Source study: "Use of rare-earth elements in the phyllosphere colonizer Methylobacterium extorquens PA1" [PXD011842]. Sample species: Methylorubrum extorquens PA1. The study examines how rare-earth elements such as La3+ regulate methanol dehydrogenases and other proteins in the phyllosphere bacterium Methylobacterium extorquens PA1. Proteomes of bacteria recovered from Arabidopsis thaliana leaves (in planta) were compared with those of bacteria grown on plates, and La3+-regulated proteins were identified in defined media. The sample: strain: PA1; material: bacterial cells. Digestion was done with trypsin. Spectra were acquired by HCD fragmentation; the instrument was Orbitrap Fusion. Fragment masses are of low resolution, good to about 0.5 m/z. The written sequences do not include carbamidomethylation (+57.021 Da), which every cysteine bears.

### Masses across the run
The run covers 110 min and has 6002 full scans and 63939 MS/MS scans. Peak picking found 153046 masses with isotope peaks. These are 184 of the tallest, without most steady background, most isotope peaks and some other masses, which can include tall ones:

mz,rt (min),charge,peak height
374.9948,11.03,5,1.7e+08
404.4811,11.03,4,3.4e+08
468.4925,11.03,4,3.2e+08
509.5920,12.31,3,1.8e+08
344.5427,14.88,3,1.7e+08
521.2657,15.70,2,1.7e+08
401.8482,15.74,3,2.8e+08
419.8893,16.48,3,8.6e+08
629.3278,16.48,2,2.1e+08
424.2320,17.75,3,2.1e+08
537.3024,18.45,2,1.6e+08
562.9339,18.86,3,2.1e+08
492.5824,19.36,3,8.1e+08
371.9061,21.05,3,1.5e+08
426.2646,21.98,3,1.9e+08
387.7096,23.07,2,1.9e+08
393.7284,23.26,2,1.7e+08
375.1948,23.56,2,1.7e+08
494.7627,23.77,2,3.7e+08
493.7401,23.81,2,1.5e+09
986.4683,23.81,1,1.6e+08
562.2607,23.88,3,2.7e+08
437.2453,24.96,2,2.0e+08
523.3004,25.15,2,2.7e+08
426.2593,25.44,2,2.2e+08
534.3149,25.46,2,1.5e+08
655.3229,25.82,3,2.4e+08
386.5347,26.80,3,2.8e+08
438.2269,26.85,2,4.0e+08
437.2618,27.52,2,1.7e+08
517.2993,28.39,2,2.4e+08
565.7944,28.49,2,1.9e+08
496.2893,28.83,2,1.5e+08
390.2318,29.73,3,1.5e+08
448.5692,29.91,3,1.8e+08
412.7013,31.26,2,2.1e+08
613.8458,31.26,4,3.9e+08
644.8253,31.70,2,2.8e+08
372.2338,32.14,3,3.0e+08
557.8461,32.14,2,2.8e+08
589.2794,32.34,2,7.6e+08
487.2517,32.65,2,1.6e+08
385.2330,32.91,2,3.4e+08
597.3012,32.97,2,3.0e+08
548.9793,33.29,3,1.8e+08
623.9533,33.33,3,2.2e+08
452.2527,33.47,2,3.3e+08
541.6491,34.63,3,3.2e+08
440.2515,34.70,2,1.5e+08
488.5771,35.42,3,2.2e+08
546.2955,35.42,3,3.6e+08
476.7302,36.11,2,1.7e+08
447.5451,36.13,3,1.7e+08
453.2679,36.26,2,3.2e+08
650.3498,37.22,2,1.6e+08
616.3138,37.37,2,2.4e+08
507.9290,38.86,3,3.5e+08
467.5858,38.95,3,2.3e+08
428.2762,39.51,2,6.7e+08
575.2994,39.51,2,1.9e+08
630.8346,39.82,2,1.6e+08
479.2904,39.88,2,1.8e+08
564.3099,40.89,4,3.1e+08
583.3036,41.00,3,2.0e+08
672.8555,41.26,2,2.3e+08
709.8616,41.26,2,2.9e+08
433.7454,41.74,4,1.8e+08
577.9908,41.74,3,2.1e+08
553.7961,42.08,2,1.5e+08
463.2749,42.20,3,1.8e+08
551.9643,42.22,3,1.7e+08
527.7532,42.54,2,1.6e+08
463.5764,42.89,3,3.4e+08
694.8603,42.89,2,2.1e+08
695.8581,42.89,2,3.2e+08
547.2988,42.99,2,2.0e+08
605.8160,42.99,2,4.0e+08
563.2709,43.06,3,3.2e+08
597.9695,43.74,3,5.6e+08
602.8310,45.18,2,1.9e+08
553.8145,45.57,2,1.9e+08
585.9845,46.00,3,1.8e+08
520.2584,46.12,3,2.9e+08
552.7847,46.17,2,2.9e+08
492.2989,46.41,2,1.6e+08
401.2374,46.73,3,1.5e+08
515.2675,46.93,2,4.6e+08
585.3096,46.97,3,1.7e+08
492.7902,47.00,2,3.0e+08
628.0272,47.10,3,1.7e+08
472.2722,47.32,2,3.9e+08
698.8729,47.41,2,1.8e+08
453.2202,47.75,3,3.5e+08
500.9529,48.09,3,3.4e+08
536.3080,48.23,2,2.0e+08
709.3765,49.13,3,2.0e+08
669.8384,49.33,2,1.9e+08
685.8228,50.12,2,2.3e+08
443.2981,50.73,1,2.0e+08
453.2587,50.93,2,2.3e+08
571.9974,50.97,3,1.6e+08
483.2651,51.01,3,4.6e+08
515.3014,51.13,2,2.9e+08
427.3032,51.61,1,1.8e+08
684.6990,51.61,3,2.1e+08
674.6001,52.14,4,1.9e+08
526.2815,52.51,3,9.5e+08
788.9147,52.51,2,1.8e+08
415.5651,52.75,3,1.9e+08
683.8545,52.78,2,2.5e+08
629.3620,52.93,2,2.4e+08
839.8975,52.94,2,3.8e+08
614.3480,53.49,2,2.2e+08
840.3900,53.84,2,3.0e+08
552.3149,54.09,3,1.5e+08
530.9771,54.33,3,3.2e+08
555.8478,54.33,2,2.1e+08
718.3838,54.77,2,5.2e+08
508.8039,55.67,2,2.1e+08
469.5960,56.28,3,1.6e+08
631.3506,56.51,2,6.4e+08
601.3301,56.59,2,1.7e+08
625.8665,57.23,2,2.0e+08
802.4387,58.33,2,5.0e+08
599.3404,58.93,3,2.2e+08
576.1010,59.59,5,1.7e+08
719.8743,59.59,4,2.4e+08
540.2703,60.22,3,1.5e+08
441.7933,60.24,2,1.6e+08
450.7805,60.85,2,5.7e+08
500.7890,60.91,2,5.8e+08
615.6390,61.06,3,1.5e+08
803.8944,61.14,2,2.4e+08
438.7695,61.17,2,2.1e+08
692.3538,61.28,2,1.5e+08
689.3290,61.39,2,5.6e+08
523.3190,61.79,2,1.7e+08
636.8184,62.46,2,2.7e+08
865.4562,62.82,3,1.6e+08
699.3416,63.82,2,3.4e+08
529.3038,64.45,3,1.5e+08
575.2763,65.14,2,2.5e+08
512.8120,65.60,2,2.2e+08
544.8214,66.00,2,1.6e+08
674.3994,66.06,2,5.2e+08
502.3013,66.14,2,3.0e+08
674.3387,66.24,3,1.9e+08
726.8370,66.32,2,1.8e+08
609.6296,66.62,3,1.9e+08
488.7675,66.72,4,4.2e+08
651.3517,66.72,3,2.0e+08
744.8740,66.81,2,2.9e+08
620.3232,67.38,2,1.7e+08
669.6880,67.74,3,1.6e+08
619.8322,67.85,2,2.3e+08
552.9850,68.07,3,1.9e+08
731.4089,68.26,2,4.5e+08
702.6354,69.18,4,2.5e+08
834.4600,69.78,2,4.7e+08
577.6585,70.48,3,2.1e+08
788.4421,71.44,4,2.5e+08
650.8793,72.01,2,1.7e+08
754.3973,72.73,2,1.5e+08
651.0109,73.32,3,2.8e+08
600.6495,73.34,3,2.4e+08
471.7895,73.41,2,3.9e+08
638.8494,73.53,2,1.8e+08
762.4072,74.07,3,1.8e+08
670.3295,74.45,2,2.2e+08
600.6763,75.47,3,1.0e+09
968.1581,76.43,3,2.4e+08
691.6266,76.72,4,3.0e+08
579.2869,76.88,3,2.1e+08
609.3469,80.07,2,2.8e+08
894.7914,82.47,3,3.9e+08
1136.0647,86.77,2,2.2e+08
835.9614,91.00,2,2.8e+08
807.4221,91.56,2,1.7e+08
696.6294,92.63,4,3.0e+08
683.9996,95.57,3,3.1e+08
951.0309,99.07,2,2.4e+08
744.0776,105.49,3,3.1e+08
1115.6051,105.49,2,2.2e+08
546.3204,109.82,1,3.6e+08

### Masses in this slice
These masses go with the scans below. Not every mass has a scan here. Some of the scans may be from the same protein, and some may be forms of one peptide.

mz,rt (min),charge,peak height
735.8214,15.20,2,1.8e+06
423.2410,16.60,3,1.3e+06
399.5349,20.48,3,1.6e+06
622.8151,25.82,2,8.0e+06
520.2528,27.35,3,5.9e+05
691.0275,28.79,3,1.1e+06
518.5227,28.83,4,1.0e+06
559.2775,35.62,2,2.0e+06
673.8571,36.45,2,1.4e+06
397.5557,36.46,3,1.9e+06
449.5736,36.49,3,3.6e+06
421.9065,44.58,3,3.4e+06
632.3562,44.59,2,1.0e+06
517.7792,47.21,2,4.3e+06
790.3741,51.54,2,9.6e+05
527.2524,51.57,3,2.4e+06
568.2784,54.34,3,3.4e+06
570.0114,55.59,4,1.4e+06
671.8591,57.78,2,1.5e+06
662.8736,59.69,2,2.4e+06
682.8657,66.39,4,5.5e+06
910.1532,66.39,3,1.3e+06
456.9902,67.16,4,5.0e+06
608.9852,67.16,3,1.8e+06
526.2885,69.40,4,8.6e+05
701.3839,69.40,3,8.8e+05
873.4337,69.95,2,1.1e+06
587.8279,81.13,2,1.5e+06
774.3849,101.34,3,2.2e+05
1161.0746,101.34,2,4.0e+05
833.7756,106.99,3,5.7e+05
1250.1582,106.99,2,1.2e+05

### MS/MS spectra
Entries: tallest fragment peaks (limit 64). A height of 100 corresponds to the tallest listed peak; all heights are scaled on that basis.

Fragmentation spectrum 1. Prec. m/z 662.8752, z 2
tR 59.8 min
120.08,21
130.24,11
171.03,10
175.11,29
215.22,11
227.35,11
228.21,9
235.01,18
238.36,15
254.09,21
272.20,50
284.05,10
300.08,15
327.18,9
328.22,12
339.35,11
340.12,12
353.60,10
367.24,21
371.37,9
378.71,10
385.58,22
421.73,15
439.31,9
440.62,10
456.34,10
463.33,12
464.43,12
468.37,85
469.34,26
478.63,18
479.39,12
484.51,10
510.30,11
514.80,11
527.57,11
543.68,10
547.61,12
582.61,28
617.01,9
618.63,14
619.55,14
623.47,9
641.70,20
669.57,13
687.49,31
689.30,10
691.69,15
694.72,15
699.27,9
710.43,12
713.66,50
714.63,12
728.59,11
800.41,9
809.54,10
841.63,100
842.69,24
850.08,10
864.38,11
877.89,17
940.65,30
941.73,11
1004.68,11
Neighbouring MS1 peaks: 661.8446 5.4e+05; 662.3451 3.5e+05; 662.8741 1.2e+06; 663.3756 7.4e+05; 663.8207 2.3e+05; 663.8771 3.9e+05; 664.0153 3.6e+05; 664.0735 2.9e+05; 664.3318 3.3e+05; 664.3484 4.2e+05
Best match: LGTLVQMNPPVR
Certainty: 99%
Protein: Dihydroorotase (KEC54_24080, A0AAX3WFD1, Methylorubrum extorquens)
Explained peaks: 841.63 = y7, 468.37 = y4, 272.20 = b3, 713.66 = y6, 940.65 = y8, 175.11 = y1, 582.61 = y5, 469.34 = y4 iso1, 842.69 = y7 iso1, 385.58 = b4, 367.24 = b4-H2O, 714.63 = y6 iso1, 527.57 = y9++, 941.73 = y8 iso1, 484.51 = b5, 371.37 = y3

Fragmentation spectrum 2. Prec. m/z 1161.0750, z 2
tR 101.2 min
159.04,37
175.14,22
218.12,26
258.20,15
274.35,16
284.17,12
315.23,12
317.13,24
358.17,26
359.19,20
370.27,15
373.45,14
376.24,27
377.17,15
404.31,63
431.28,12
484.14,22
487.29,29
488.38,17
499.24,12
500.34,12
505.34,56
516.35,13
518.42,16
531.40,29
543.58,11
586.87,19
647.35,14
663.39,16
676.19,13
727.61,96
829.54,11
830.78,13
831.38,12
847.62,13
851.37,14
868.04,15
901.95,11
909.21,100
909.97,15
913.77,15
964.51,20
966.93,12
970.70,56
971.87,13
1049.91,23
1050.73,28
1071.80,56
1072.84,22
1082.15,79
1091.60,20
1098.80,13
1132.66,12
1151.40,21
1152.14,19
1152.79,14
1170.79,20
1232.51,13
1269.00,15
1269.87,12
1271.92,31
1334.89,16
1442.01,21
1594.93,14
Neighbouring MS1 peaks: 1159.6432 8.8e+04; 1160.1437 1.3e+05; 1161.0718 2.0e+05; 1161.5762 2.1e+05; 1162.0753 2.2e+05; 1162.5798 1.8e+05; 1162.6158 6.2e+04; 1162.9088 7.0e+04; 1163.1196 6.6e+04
Best match: CGWTPYDGLTVTGWPVGTVVR
Certainty: 99%
Protein: Dihydroorotase (KEC54_24080, A0AAX3WFD1, Methylorubrum extorquens)
Explained peaks: 909.21 = y17++, 727.61 = y7, 404.31 = b3, 1071.80 = y10, 505.34 = b4, 970.70 = y9, 159.04 = Imm-W, 1271.92 = y12, 487.29 = b4-H2O, 531.40 = y5, 1050.73 = b9, 376.24 = a3, 218.12 = b2, 1072.84 = y10 iso1, 175.14 = y1, 1442.01 = y14, 1170.79 = y11, 1152.14 = precursor-H2O++, 274.35 = y2, 913.77 = y8, 1594.93 = b14, 373.45 = y3, 971.87 = y9 iso1

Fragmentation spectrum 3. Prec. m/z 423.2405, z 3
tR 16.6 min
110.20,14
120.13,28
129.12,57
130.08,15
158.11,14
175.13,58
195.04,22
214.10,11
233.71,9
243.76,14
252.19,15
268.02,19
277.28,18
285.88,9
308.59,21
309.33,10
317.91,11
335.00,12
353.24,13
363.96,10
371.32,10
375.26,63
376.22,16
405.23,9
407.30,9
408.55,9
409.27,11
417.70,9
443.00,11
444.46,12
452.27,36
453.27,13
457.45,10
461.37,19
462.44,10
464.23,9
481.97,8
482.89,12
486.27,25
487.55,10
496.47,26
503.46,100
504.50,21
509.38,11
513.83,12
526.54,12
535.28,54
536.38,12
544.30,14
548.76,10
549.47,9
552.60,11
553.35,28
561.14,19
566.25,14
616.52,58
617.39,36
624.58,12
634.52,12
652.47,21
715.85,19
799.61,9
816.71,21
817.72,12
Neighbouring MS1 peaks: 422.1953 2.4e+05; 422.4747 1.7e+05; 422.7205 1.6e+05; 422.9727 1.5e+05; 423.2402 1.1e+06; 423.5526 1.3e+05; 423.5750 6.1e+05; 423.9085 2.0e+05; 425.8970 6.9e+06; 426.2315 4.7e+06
Best match: HGSAVTVLKAER
Certainty: 99%
Protein: DUF4159 domain-containing protein (KEC54_08460, A0AAX3WLJ7, Methylorubrum extorquens)
Explained peaks: 503.46 = y4, 375.26 = y3, 175.13 = y1, 616.52 = y5, 452.27 = b5, 553.35 = b6, 195.04 = b2, 504.50 = y4 iso1, 652.47 = b7, 816.71 = y7, 277.28 = b6++, 376.22 = y3 iso1, 110.20 = Imm-H, 566.25 = y11++, 353.24 = b4, 453.27 = b5 iso1, 817.72 = y7 iso1, 482.89 = b10++

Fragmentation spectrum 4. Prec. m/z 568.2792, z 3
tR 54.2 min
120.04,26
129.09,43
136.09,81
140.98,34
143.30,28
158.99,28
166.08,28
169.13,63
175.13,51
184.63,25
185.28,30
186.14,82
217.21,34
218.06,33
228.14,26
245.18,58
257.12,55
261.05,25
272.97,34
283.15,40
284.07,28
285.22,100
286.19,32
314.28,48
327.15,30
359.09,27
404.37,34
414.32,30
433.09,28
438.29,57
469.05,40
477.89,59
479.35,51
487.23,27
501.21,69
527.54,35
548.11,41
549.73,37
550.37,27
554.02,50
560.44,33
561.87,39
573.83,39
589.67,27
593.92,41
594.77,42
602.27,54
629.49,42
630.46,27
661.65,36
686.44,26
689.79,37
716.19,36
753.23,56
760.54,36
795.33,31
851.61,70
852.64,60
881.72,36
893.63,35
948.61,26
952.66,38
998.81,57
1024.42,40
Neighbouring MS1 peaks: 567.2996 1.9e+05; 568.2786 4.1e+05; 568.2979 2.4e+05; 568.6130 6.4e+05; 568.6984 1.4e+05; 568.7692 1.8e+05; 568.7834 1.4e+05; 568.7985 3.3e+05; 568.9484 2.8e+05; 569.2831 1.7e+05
Best match: no peptide assigned

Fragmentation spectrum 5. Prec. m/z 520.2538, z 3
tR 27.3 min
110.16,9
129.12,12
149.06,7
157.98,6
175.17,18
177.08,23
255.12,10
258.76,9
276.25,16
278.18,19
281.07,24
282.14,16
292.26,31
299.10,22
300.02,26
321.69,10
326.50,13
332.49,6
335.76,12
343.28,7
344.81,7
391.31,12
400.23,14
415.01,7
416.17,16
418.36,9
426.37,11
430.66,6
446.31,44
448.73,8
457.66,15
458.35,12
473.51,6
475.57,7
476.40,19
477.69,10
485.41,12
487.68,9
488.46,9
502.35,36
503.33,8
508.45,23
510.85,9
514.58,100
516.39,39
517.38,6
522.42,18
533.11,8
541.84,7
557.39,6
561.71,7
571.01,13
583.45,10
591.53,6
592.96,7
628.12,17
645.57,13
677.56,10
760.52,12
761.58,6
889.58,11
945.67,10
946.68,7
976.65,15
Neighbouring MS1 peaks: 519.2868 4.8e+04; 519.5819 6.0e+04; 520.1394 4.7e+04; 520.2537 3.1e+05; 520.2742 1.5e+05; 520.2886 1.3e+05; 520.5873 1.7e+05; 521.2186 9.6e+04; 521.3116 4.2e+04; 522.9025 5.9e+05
Best match: RAAFHSEDEPMLR
Certainty: 99%
Protein: Dihydroorotase (KEC54_24080, A0AAX3WFD1, Methylorubrum extorquens)
Explained peaks: 514.58 = precursor-H2O+++, 446.31 = b4, 516.39 = y4, 292.26 = b5++, 299.10 = b3, 175.17 = y1, 522.42 = b9++, 457.66 = b8++, 976.65 = y8, 400.23 = b7++, 645.57 = y5, 571.01 = b10++, 760.52 = y6, 335.76 = b6++, 391.31 = b7-H2O++, 129.12 = a1, 889.58 = y7, 583.45 = b5, 258.76 = y4++, 110.16 = Imm-H, 418.36 = a4, 517.38 = y4 iso1, 761.58 = y6 iso1, 557.39 = y9++

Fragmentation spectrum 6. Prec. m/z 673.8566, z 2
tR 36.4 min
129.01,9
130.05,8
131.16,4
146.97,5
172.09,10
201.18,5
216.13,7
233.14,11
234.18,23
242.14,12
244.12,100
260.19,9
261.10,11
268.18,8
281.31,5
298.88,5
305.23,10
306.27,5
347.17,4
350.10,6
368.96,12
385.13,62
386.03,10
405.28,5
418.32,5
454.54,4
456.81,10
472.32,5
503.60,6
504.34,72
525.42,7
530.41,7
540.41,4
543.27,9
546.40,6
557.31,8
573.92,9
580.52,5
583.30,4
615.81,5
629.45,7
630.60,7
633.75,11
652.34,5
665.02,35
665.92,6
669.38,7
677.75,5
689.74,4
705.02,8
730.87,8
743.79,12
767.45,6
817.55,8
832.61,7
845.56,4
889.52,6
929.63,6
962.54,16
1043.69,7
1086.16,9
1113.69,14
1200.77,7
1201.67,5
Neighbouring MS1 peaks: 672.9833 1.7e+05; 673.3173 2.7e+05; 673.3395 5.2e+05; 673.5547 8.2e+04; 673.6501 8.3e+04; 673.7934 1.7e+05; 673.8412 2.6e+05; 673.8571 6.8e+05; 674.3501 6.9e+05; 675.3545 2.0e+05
Best match: ETIRNEWIASK
Certainty: 98%
Protein: Dihydroorotase (KEC54_24080, A0AAX3WFD1, Methylorubrum extorquens)
Explained peaks: 665.02 = precursor-H2O++, 234.18 = y2, 1113.69 = b9, 305.23 = y3, 557.31 = b9++, 216.13 = y2-H2O, 929.63 = b7, 418.32 = y4, 472.32 = a4

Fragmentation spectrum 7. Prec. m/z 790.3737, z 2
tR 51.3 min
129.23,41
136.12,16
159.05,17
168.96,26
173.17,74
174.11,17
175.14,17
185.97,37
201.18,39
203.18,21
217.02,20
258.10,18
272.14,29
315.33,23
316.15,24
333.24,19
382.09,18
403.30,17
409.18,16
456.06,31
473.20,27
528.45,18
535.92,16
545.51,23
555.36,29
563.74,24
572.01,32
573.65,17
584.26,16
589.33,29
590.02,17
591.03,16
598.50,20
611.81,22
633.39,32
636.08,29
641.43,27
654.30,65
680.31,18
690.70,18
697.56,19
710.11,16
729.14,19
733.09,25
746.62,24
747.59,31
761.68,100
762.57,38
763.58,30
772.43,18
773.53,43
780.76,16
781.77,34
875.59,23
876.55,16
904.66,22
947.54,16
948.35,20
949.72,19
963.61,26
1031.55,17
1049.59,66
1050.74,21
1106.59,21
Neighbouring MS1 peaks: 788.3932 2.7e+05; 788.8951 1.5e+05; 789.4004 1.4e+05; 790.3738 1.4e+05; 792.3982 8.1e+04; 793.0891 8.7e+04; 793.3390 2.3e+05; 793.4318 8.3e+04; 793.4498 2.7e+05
Best match: DSSLKTWEGDQWK
Certainty: 99%
Protein: Putative PQQ-linked dehydrogenase (TK0001_4166, A0A2N9ATZ4, Methylorubrum extorquens)
Explained peaks: 1049.59 = y8, 129.23 = y1-H2O, 781.77 = precursor-H2O++, 633.39 = y5, 272.14 = b3-H2O, 589.33 = y9++, 733.09 = y12++, 315.33 = y2-H2O, 203.18 = b2, 1050.74 = y8 iso1, 948.35 = y7, 333.24 = y2, 1031.55 = y8-H2O, 403.30 = b4, 159.05 = Imm-W, 175.14 = a2, 947.54 = b8

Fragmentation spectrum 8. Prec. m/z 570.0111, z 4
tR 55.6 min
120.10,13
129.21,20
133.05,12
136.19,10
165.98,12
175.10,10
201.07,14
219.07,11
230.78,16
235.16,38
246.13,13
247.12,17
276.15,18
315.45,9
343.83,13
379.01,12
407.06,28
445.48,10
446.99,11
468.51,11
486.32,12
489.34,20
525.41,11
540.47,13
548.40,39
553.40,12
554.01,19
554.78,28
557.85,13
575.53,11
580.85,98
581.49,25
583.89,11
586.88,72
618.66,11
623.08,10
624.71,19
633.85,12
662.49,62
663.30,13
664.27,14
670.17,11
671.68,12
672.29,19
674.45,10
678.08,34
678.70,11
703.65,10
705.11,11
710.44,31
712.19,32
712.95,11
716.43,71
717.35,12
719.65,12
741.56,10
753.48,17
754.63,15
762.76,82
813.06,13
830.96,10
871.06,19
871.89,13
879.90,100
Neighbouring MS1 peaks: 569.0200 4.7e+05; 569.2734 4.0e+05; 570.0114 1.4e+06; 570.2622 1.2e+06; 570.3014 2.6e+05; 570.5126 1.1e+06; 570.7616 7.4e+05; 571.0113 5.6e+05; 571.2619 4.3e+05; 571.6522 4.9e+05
Best match: MDCLPHTVGGMTGMTLDERR
Certainty: 99%
Protein: HTH-type transcriptional regulator TtmR (ttmR, P0DX95, Methylorubrum extorquens)
Explained peaks: 879.90 = y16++, 762.76 = y14++, 586.88 = y16+++, 716.43 = y19+++, 662.49 = y12++, 678.08 = y18+++, 712.19 = y13++, 407.06 = b3, 247.12 = b2, 633.85 = y11++, 219.07 = a2, 830.96 = y15++, 175.10 = y1

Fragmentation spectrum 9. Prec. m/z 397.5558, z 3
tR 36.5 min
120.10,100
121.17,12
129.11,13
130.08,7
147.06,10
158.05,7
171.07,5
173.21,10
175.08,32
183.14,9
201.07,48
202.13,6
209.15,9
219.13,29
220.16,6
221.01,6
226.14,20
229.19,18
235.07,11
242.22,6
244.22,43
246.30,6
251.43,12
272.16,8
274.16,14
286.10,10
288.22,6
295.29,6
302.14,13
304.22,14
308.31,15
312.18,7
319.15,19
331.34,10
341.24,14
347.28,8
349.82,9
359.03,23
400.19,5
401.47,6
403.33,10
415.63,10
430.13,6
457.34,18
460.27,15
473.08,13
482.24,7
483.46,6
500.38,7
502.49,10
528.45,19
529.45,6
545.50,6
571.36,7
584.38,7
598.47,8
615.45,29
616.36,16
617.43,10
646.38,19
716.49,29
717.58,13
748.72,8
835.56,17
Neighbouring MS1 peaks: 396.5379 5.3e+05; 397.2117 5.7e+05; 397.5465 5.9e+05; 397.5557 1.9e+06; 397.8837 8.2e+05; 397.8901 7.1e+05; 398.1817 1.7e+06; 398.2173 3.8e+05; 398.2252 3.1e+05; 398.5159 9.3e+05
Best match: FVDLTSAGPKR
Certainty: 99%
Protein: Dihydroorotase (KEC54_24080, A0AAX3WFD1, Methylorubrum extorquens)
Explained peaks: 120.10 = Imm-F, 201.07 = y3++, 175.08 = y1, 219.13 = a2, 615.45 = y6, 716.49 = y7, 359.03 = y7++ or b7-H2O++, 528.45 = y5, 457.34 = y4, 229.19 = b2-H2O or y4++, 308.31 = y6++, 717.58 = y7 iso1, 473.08 = y9++, 415.63 = y8++, 529.45 = y5 iso1, 400.19 = y3

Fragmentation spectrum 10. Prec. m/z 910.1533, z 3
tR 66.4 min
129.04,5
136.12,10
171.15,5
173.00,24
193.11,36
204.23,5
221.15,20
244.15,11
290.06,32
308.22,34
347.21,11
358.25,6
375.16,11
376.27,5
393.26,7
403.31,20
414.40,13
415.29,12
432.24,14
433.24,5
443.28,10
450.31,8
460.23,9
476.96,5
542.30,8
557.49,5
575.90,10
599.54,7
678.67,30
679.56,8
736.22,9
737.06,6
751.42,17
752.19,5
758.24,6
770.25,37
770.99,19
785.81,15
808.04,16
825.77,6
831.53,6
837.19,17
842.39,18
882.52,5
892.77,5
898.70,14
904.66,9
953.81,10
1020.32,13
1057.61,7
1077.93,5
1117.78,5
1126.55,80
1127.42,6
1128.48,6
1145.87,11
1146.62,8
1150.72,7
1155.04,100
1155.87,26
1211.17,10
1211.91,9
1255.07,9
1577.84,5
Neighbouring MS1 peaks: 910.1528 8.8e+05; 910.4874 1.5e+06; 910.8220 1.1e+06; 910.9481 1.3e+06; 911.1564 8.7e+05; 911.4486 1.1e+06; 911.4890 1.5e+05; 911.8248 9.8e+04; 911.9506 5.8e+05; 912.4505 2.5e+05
Best match: GYSIGPDDQLIVDPEKTTSLGKPIGK
Certainty: 99%
Protein: Putative PQQ-linked dehydrogenase (TK0001_4166, A0A2N9ATZ4, Methylorubrum extorquens)
Explained peaks: 1155.04 = y22++, 1126.55 = y21++, 770.25 = y22+++, 193.11 = a2, 308.22 = b3, 290.06 = b3-H2O, 678.67 = y13++ or b13-H2O++, 221.15 = b2, 403.31 = b4-H2O or b8++, 842.39 = y16++, 837.19 = y24+++, 751.42 = y21+++, 808.04 = y23+++, 785.81 = y15++, 898.70 = y17++, 414.40 = y4, 1020.32 = y19++, 1145.87 = y22-H2O++, 136.12 = Imm-Y, 1211.17 = y23++, 953.81 = y18-H2O++, 460.23 = b5-H2O, 736.22 = y14++ or b14++, 1255.07 = y24++, 542.30 = y5, 450.31 = a5, 599.54 = y6, 393.26 = a4, 129.04 = y1-H2O, 557.49 = b6-H2O, 1077.93 = y20++, 204.23 = y2, 882.52 = y9-H2O

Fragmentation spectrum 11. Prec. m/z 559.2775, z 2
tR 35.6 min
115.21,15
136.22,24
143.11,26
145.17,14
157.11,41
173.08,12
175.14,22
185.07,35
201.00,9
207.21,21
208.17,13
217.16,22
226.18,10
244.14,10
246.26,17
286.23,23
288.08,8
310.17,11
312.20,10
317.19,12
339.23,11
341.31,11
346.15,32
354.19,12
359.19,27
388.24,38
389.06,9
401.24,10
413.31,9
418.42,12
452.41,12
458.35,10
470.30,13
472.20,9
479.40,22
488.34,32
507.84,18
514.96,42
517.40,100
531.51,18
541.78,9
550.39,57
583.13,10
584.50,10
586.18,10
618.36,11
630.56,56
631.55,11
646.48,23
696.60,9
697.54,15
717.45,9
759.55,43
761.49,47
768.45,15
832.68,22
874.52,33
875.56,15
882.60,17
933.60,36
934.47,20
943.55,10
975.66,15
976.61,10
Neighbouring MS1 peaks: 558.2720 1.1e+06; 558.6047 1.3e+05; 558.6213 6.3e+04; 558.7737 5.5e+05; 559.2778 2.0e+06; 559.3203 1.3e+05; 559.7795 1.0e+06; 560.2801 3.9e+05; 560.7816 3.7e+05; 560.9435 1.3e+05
Best match: AATDEIEAAAR
Certainty: 99%
Protein: DUF4159 domain-containing protein (KEC54_08460, A0AAX3WLJ7, Methylorubrum extorquens)
Explained peaks: 517.40 = y5, 550.39 = precursor-H2O++, 630.56 = y6, 759.55 = y7, 157.11 = y1-H2O, 388.24 = y4, 874.52 = y8, 488.34 = b5 or y9++, 359.19 = b4, 143.11 = b2, 175.14 = y1, 246.26 = y2, 115.21 = a2, 975.66 = y9, 875.56 = y8 iso1, 470.30 = b5-H2O, 317.19 = y3, 341.31 = b4-H2O, 631.55 = y6 iso1, 976.61 = y9 iso1, 226.18 = b3-H2O, 244.14 = b3, 943.55 = b10, 389.06 = y4 iso1

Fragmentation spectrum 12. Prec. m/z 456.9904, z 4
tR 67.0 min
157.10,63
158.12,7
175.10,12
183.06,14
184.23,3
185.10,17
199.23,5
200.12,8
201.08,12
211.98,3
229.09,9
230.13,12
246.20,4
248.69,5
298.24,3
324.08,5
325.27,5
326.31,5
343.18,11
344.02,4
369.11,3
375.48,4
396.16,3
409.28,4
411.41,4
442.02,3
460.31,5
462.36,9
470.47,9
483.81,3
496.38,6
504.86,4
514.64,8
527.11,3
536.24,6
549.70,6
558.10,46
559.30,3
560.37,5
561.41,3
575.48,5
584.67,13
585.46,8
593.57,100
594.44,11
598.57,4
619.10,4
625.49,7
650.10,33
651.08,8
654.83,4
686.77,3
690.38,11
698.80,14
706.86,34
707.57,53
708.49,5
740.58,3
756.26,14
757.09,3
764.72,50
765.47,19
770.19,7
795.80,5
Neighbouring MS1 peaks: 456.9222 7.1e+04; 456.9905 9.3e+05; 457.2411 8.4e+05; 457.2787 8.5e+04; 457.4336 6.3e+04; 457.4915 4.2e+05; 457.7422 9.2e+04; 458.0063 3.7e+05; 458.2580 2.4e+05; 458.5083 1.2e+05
Best match: ALLDNLASMRDELHAR
Certainty: 99%
Protein: HTH-type transcriptional regulator TtmR (ttmR, P0DX95, Methylorubrum extorquens)
Explained peaks: 593.57 = y10++, 157.10 = a2 or y1-H2O, 764.72 = y13++, 558.10 = y9++, 706.86 = y12++, 650.10 = y11++, 185.10 = b2, 175.10 = y1, 343.18 = y8+++, 229.09 = y2-NH3, 625.49 = y5, 496.38 = y4, 246.20 = y2, 298.24 = b3

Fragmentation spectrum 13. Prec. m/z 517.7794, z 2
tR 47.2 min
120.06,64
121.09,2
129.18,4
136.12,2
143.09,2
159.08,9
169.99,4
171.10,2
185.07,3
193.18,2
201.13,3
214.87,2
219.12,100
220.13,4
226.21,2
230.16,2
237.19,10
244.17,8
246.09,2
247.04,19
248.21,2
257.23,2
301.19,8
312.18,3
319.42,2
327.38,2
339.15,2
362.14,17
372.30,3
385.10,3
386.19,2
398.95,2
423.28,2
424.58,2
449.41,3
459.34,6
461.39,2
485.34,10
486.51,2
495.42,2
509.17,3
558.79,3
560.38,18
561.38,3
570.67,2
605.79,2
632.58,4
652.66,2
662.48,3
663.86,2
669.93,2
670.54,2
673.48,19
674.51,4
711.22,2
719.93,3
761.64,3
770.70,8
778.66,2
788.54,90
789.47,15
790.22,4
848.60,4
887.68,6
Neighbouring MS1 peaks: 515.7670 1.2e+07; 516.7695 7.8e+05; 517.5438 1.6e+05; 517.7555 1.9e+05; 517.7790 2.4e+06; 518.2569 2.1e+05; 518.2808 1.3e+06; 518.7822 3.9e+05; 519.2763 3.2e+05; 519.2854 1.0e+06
Compared with scan 9, the neutral mass is about 156.10 Da lighter. Shifted by that mass: that scan's y3 to 244.17 (y2 here), y4 to 301.19 (y3 here), y5 to 372.30 (y4 here), y6 to 459.34 (y5 here), y7 to 560.38 (y6 here).
Best match: FVDLTSAGPK
Certainty: 99%
Protein: Dihydroorotase (KEC54_24080, A0AAX3WFD1, Methylorubrum extorquens)
Explained peaks: 219.12 = a2, 788.54 = y8, 247.04 = b2, 673.48 = y7, 560.38 = y6, 362.14 = b3, 789.47 = y8 iso1, 301.19 = y3, 244.17 = y2, 887.68 = y9, 459.34 = y5, 129.18 = y1-H2O, 674.51 = y7 iso1, 372.30 = y4, 561.38 = y6 iso1, 226.21 = y2-H2O

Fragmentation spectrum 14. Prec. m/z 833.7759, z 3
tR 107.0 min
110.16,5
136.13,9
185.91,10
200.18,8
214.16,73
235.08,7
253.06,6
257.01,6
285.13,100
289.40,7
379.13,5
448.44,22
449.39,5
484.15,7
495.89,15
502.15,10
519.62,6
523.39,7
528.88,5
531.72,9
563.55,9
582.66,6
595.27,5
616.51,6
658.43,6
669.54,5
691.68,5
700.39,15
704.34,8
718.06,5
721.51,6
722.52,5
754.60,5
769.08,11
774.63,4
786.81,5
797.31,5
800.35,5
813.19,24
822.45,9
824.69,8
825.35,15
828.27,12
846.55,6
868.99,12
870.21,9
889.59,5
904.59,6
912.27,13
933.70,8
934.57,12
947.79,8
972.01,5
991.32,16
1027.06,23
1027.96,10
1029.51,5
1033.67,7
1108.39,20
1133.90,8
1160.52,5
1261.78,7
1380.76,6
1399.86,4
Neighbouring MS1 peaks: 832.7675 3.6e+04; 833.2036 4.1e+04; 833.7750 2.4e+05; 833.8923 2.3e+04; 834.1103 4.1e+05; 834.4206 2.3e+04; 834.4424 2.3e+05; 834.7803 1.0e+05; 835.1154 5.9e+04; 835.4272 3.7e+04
Best match: [Carbamyl]-GLAYADGAILLHQADTTLVSLDAK
Certainty: 90%
Protein: Putative PQQ-linked dehydrogenase (TK0001_4166, A0A2N9ATZ4, Methylorubrum extorquens)
Explained peaks: 285.13 = b3, 214.16 = b2, 813.19 = y15++, 448.44 = b4, 1108.39 = y21++, 991.32 = y19++, 868.99 = b17-H2O++, 934.57 = b18++, 136.13 = Imm-Y, 1133.90 = y11, 933.70 = y18++, 200.18 = y2-H2O, 947.79 = y9, 1261.78 = y12, 616.51 = b6-H2O, 846.55 = y8, 110.16 = Imm-H, 449.39 = b4 iso1

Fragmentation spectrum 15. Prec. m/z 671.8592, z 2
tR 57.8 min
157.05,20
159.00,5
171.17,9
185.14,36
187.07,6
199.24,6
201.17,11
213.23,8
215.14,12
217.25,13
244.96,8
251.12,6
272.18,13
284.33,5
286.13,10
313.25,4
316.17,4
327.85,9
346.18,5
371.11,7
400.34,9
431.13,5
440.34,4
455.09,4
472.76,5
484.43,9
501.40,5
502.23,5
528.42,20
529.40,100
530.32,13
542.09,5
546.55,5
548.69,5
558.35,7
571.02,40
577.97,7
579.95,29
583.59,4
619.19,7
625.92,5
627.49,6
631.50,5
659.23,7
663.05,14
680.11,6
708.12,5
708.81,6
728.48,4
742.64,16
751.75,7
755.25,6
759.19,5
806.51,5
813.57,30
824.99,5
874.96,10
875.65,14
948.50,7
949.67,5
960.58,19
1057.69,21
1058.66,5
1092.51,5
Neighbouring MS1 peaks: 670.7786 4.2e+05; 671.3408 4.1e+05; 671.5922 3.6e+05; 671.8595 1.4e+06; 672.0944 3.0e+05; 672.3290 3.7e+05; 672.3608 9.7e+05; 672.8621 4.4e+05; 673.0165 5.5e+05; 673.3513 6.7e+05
Best match: ALTPFADVQQPR
Certainty: 99%
Protein: DUF4159 domain-containing protein (KEC54_08460, A0AAX3WLJ7, Methylorubrum extorquens)
Explained peaks: 529.40 = y9++, 571.02 = y10-H2O++, 185.14 = b2, 813.57 = y7, 579.95 = y10++, 1057.69 = y9, 528.42 = y4, 157.05 = a2 or y1-H2O, 960.58 = y8, 742.64 = y6, 663.05 = precursor-H2O++, 272.18 = y2, 286.13 = b3, 400.34 = y3, 627.49 = y5, 1058.66 = y9 iso1

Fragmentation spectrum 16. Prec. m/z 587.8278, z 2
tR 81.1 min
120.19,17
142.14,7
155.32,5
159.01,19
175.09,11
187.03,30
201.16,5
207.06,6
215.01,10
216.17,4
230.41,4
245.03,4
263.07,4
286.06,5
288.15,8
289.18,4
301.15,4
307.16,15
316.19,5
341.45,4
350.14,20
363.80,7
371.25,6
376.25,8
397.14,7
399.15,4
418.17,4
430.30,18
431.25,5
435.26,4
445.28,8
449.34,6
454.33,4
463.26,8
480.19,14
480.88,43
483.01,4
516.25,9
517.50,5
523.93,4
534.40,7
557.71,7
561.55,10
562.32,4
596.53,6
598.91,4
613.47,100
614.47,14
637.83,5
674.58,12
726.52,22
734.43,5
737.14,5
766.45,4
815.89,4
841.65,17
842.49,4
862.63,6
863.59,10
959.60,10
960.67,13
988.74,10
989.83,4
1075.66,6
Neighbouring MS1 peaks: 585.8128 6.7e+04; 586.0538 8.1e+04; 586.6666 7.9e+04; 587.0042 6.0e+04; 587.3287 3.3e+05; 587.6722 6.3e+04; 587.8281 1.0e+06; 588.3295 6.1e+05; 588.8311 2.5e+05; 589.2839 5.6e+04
Best match: VSFDLPVELR
Certainty: 99%
Protein: DUF4159 domain-containing protein (KEC54_08460, A0AAX3WLJ7, Methylorubrum extorquens)
Explained peaks: 613.47 = y5, 187.03 = b2, 726.52 = y6, 159.01 = a2, 841.65 = y7, 120.19 = Imm-F, 307.16 = y5++, 614.47 = y5 iso1, 175.09 = y1, 988.74 = y8, 516.25 = y4, 288.15 = y2, 363.80 = y6++, 1075.66 = y9, 449.34 = b4, 316.19 = b3-H2O, 989.83 = y8 iso1, 842.49 = y7 iso1

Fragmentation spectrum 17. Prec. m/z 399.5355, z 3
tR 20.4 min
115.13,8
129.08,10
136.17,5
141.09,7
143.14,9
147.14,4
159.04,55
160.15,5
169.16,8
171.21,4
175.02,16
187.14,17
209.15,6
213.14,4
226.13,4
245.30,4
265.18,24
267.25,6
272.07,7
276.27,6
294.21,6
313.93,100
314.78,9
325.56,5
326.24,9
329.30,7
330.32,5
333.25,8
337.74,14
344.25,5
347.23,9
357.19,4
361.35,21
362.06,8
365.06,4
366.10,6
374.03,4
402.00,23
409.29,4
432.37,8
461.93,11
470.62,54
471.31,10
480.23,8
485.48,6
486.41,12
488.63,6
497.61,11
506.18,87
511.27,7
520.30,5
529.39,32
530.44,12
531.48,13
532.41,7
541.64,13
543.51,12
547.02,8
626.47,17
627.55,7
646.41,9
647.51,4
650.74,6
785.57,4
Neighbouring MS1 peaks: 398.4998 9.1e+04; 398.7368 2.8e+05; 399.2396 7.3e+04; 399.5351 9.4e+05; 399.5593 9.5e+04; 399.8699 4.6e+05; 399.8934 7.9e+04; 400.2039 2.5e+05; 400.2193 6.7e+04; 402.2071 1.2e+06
Best match: DAAHRDGIWR
Certainty: 99%
Protein: Dihydroorotase (KEC54_24080, A0AAX3WFD1, Methylorubrum extorquens)
Explained peaks: 313.93 = y7+++, 506.18 = y8++, 159.04 = Imm-W, 470.62 = y7++, 402.00 = y6++, 361.35 = y2, 187.14 = b2, 175.02 = y1, 337.74 = y8+++, 541.64 = y9++, 531.48 = y4, 646.41 = y5, 169.16 = b2-H2O, 276.27 = b5++, 344.25 = y2-NH3, 647.51 = y5 iso1

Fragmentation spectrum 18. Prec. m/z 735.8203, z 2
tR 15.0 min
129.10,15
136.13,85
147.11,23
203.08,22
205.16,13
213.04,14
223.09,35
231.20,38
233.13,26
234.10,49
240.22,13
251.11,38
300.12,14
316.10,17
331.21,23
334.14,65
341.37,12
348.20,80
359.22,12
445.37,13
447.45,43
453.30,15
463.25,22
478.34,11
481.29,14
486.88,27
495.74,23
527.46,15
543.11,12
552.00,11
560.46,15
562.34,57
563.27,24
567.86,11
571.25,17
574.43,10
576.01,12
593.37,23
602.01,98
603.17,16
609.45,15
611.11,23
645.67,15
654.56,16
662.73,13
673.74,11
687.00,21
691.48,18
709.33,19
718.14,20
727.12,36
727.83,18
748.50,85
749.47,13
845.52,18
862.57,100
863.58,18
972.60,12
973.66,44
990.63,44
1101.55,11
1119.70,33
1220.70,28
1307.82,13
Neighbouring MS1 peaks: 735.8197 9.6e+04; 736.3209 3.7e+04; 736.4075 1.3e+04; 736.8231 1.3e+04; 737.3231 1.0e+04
Best match: YSTEQNGEDVNSK
Certainty: 99%
Protein: Putative PQQ-linked dehydrogenase (TK0001_4166, A0A2N9ATZ4, Methylorubrum extorquens)
Explained peaks: 862.57 = y8, 748.50 = y7, 348.20 = y3, 334.14 = b3-H2O, 562.34 = y5, 234.10 = y2, 990.63 = y9, 447.45 = y4, 251.11 = b2, 727.12 = precursor-H2O++, 223.09 = a2, 1119.70 = y10, 1220.70 = y11, 233.13 = b2-H2O, 563.27 = y5 iso1, 331.21 = y3-NH3, 147.11 = y1, 611.11 = y11++, 463.25 = b4-H2O, 845.52 = y8-NH3, 863.58 = y8 iso1, 691.48 = y6, 654.56 = y12++, 560.46 = y10++, 609.45 = b5, 129.10 = y1-H2O, 453.30 = a4, 481.29 = b4, 749.47 = y7 iso1, 1307.82 = y12, 972.60 = y9-H2O, 1101.55 = y10-H2O

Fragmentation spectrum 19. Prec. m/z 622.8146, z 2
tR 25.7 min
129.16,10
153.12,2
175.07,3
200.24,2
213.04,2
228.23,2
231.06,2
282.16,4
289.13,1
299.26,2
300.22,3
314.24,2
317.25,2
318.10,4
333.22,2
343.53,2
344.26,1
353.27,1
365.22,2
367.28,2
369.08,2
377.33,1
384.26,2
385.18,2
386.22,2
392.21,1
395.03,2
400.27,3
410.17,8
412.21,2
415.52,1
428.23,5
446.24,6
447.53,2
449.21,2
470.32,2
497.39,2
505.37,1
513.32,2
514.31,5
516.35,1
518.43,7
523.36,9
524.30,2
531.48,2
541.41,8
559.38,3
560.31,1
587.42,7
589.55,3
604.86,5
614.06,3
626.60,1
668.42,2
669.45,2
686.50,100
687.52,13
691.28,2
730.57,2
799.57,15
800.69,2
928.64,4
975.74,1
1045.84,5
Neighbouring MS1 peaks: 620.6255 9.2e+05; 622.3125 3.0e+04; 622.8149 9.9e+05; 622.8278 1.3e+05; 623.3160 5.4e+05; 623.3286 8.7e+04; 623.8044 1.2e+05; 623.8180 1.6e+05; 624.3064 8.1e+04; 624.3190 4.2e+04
Best match: AGSTELPAANASR
Certainty: 99%
Protein: HTH-type transcriptional regulator TtmR (ttmR, P0DX95, Methylorubrum extorquens)
Explained peaks: 686.50 = y7, 799.57 = y8, 687.52 = y7 iso1, 129.16 = b2, 541.41 = b6-H2O, 518.43 = y5, 587.42 = y12++, 446.24 = b5, 428.23 = b5-H2O, 928.64 = y9, 559.38 = b6, 614.06 = precursor-H2O++, 300.22 = b4-NH3, 589.55 = y6, 299.26 = b4-H2O, 531.48 = a6, 800.69 = y8 iso1, 560.31 = b6 iso1

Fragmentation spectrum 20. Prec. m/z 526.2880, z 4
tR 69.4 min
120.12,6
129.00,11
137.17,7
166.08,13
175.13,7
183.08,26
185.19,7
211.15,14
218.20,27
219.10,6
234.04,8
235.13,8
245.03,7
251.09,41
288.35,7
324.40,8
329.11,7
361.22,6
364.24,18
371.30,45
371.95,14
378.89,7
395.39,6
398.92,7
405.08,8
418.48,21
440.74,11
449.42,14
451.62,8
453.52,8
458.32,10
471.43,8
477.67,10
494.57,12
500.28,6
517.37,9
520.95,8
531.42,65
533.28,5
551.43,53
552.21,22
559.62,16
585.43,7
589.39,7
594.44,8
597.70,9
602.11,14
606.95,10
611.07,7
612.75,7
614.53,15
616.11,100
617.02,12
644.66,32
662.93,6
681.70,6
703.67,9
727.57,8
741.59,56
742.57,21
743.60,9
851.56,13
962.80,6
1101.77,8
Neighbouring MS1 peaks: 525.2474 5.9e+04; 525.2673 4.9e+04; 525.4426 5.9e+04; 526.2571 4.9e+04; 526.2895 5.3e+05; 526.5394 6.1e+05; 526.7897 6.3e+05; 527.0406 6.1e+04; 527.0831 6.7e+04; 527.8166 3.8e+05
Best match: IHILHISTADEMPILAEAK
Certainty: 99%
Protein: Dihydroorotase (KEC54_24080, A0AAX3WFD1, Methylorubrum extorquens)
Explained peaks: 616.11 = b11++, 531.42 = y5, 741.59 = y7, 551.43 = b10++, 371.30 = y7++, 251.09 = b2, 644.66 = y6, 218.20 = y2, 183.08 = b3++, 418.48 = y4, 742.57 = y7 iso1, 364.24 = b3 or b6++, 614.53 = b5, 449.42 = a4 or b8-H2O++, 606.95 = b11-H2O++, 458.32 = b8++, 477.67 = b4, 1101.77 = b10, 594.44 = y11++, 727.57 = b6, 585.43 = y11-H2O++, 681.70 = b12++

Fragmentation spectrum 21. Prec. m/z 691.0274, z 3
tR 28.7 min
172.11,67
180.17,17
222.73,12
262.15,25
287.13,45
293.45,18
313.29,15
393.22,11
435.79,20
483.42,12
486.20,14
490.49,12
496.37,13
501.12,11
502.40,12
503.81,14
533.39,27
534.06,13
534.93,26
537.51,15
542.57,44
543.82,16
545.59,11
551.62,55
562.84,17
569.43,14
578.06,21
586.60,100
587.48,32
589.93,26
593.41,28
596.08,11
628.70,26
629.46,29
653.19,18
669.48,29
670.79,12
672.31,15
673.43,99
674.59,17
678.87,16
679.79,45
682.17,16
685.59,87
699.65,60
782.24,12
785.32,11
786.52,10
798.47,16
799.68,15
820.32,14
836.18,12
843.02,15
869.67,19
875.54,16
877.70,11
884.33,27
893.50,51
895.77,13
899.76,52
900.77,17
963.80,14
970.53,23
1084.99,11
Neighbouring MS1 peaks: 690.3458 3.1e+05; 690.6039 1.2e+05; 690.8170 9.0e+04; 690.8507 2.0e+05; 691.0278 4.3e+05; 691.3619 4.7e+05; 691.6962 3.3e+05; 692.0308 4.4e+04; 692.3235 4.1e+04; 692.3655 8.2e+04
Best match: NGDPSKGETNTATVLPVKDK
Certainty: 99%
Protein: Putative PQQ-linked dehydrogenase (TK0001_4166, A0A2N9ATZ4, Methylorubrum extorquens)
Explained peaks: 586.60 = y5 or b12++, 172.11 = b2, 699.65 = y6, 551.62 = b11++, 899.76 = y8, 287.13 = b3, 593.41 = y11++, 262.15 = y2, 970.53 = y9, 900.77 = y8 iso1, 798.47 = y7, 569.43 = y5-NH3, 785.32 = b8, 501.12 = b10++, 393.22 = b8++

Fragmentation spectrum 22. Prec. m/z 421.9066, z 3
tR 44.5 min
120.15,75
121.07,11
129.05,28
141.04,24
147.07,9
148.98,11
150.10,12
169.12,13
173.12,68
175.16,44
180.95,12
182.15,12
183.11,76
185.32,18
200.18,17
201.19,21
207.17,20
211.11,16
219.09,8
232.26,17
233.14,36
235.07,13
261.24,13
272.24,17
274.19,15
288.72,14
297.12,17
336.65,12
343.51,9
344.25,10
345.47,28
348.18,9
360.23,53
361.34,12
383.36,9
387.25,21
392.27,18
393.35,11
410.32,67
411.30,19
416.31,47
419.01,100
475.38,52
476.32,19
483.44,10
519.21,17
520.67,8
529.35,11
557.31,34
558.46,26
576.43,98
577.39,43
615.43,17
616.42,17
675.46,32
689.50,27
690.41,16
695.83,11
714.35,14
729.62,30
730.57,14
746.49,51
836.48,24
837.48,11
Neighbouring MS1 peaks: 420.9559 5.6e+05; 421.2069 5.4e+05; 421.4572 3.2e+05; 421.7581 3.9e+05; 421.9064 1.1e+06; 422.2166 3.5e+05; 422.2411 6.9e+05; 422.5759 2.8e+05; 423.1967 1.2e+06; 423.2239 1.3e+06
Best match: QVSIFLTDKGR
Certainty: 99%
Protein: HTH-type transcriptional regulator TtmR (ttmR, P0DX95, Methylorubrum extorquens)
Explained peaks: 419.01 = y7++, 576.43 = y5, 120.15 = Imm-F, 360.23 = y3, 475.38 = y4 or y8++, 416.31 = precursor-H2O+++, 175.16 = y1, 577.39 = y5 iso1, 345.47 = y6++, 689.50 = y6, 836.48 = y7, 519.21 = y9++, 200.18 = a2, 232.26 = y2, 361.34 = y3 iso1, 837.48 = y7 iso1

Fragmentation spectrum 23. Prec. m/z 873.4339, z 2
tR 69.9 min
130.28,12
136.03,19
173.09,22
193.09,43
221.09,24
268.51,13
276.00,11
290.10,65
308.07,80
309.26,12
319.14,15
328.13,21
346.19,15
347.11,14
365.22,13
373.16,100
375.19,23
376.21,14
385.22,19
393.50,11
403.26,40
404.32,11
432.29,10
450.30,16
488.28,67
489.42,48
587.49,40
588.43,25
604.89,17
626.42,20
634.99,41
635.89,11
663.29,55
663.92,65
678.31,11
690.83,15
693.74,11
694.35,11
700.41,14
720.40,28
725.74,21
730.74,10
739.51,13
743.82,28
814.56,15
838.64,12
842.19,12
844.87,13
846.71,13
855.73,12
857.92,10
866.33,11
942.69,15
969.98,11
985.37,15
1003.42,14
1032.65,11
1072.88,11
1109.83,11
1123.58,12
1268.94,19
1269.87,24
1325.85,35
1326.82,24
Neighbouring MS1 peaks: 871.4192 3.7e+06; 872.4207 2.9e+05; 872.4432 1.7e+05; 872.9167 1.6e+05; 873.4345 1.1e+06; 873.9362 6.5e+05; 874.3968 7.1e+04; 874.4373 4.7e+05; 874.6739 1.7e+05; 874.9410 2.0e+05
Relative to scan 10, the neutral mass is about 982.58 Da lighter. The peaks in common include scan 10's b2 and b3. Moved by the same mass, divided by the ion's charge: scan 10's y21++ to 634.99 (y11++ here), y22++ to 663.29 (y12++ here).
Best match: GYSIGPDDQLIVDPEK
Certainty: 99%
Protein: Putative PQQ-linked dehydrogenase (TK0001_4166, A0A2N9ATZ4, Methylorubrum extorquens)
Explained peaks: 373.16 = y3, 308.07 = b3, 488.28 = y4, 290.10 = b3-H2O, 663.29 = y12++, 193.09 = a2, 634.99 = y11++, 403.26 = b4-H2O, 587.49 = y5, 1325.85 = y12, 221.09 = b2, 1326.82 = y12 iso1, 136.03 = Imm-Y, 450.30 = a5, 700.41 = y6, 844.87 = y15++, 404.32 = b4-H2O iso1, 276.00 = y2

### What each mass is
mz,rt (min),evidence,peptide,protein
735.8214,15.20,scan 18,YSTEQNGEDVNSK,Putative PQQ-linked dehydrogenase (A0A2N9ATZ4)
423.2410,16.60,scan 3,HGSAVTVLKAER,DUF4159 domain-containing protein (A0AAX3WLJ7)
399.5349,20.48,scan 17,DAAHRDGIWR,Dihydroorotase (A0AAX3WFD1)
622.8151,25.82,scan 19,AGSTELPAANASR,ttmR
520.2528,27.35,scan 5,RAAFHSEDEPMLR,Dihydroorotase (A0AAX3WFD1)
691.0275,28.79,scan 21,NGDPSKGETNTATVLPVKDK,Putative PQQ-linked dehydrogenase (A0A2N9ATZ4)
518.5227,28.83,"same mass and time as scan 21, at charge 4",NGDPSKGETNTATVLPVKDK,Putative PQQ-linked dehydrogenase (A0A2N9ATZ4)
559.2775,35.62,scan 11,AATDEIEAAAR,DUF4159 domain-containing protein (A0AAX3WLJ7)
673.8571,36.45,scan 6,ETIRNEWIASK,Dihydroorotase (A0AAX3WFD1)
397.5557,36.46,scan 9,FVDLTSAGPKR,Dihydroorotase (A0AAX3WFD1)
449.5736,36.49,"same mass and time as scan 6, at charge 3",ETIRNEWIASK,Dihydroorotase (A0AAX3WFD1)
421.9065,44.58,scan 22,QVSIFLTDKGR,ttmR
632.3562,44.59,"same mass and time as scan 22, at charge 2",QVSIFLTDKGR,ttmR
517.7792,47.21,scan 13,FVDLTSAGPK,Dihydroorotase (A0AAX3WFD1)
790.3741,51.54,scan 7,DSSLKTWEGDQWK,Putative PQQ-linked dehydrogenase (A0A2N9ATZ4)
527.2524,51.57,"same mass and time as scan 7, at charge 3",DSSLKTWEGDQWK,Putative PQQ-linked dehydrogenase (A0A2N9ATZ4)
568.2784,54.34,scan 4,unassigned,-
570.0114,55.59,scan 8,MDCLPHTVGGMTGMTLDERR,ttmR
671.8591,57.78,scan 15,ALTPFADVQQPR,DUF4159 domain-containing protein (A0AAX3WLJ7)
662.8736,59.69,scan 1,LGTLVQMNPPVR,Dihydroorotase (A0AAX3WFD1)
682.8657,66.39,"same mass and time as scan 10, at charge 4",GYSIGPDDQLIVDPEKTTSLGKPIGK,Putative PQQ-linked dehydrogenase (A0A2N9ATZ4)
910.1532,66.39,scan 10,GYSIGPDDQLIVDPEKTTSLGKPIGK,Putative PQQ-linked dehydrogenase (A0A2N9ATZ4)
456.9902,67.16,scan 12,ALLDNLASMRDELHAR,ttmR
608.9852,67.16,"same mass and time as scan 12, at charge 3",ALLDNLASMRDELHAR,ttmR
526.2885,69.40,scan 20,IHILHISTADEMPILAEAK,Dihydroorotase (A0AAX3WFD1)
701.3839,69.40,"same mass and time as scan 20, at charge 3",IHILHISTADEMPILAEAK,Dihydroorotase (A0AAX3WFD1)
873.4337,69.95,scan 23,GYSIGPDDQLIVDPEK,Putative PQQ-linked dehydrogenase (A0A2N9ATZ4)
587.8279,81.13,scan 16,VSFDLPVELR,DUF4159 domain-containing protein (A0AAX3WLJ7)
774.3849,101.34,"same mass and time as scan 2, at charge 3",CGWTPYDGLTVTGWPVGTVVR,Dihydroorotase (A0AAX3WFD1)
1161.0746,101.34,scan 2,CGWTPYDGLTVTGWPVGTVVR,Dihydroorotase (A0AAX3WFD1)
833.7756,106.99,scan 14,[Carbamyl]-GLAYADGAILLHQADTTLVSLDAK,Putative PQQ-linked dehydrogenase (A0A2N9ATZ4)
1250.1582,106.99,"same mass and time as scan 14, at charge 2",[Carbamyl]-GLAYADGAILLHQADTTLVSLDAK,Putative PQQ-linked dehydrogenase (A0A2N9ATZ4)

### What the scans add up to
- Scans 1, 2, 5, 6, 9, 13, 17 and 20: 8 peptides of Dihydroorotase (KEC54_24080, A0AAX3WFD1, Methylorubrum extorquens). These scans cover residues 177-189, 230-248, 271-292, 349-359 and 386-417 of its 445 residues.
- Scans 3, 11, 15 and 16: 4 peptides of DUF4159 domain-containing protein (KEC54_08460, A0AAX3WLJ7, Methylorubrum extorquens). These scans cover residues 116-126, 212-223, 283-292 and 345-356 of its 945 residues.
- Scans 7, 10, 14, 18, 21 and 23: 6 peptides of Putative PQQ-linked dehydrogenase (TK0001_4166, A0A2N9ATZ4, Methylorubrum extorquens). These scans cover residues 136-159, 169-188, 218-256 and 398-410 of its 606 residues.
- Scans 8, 12, 19 and 22: 4 peptides of HTH-type transcriptional regulator TtmR (ttmR, P0DX95, Methylorubrum extorquens). These scans cover residues 131-141 and 147-195 of its 195 residues.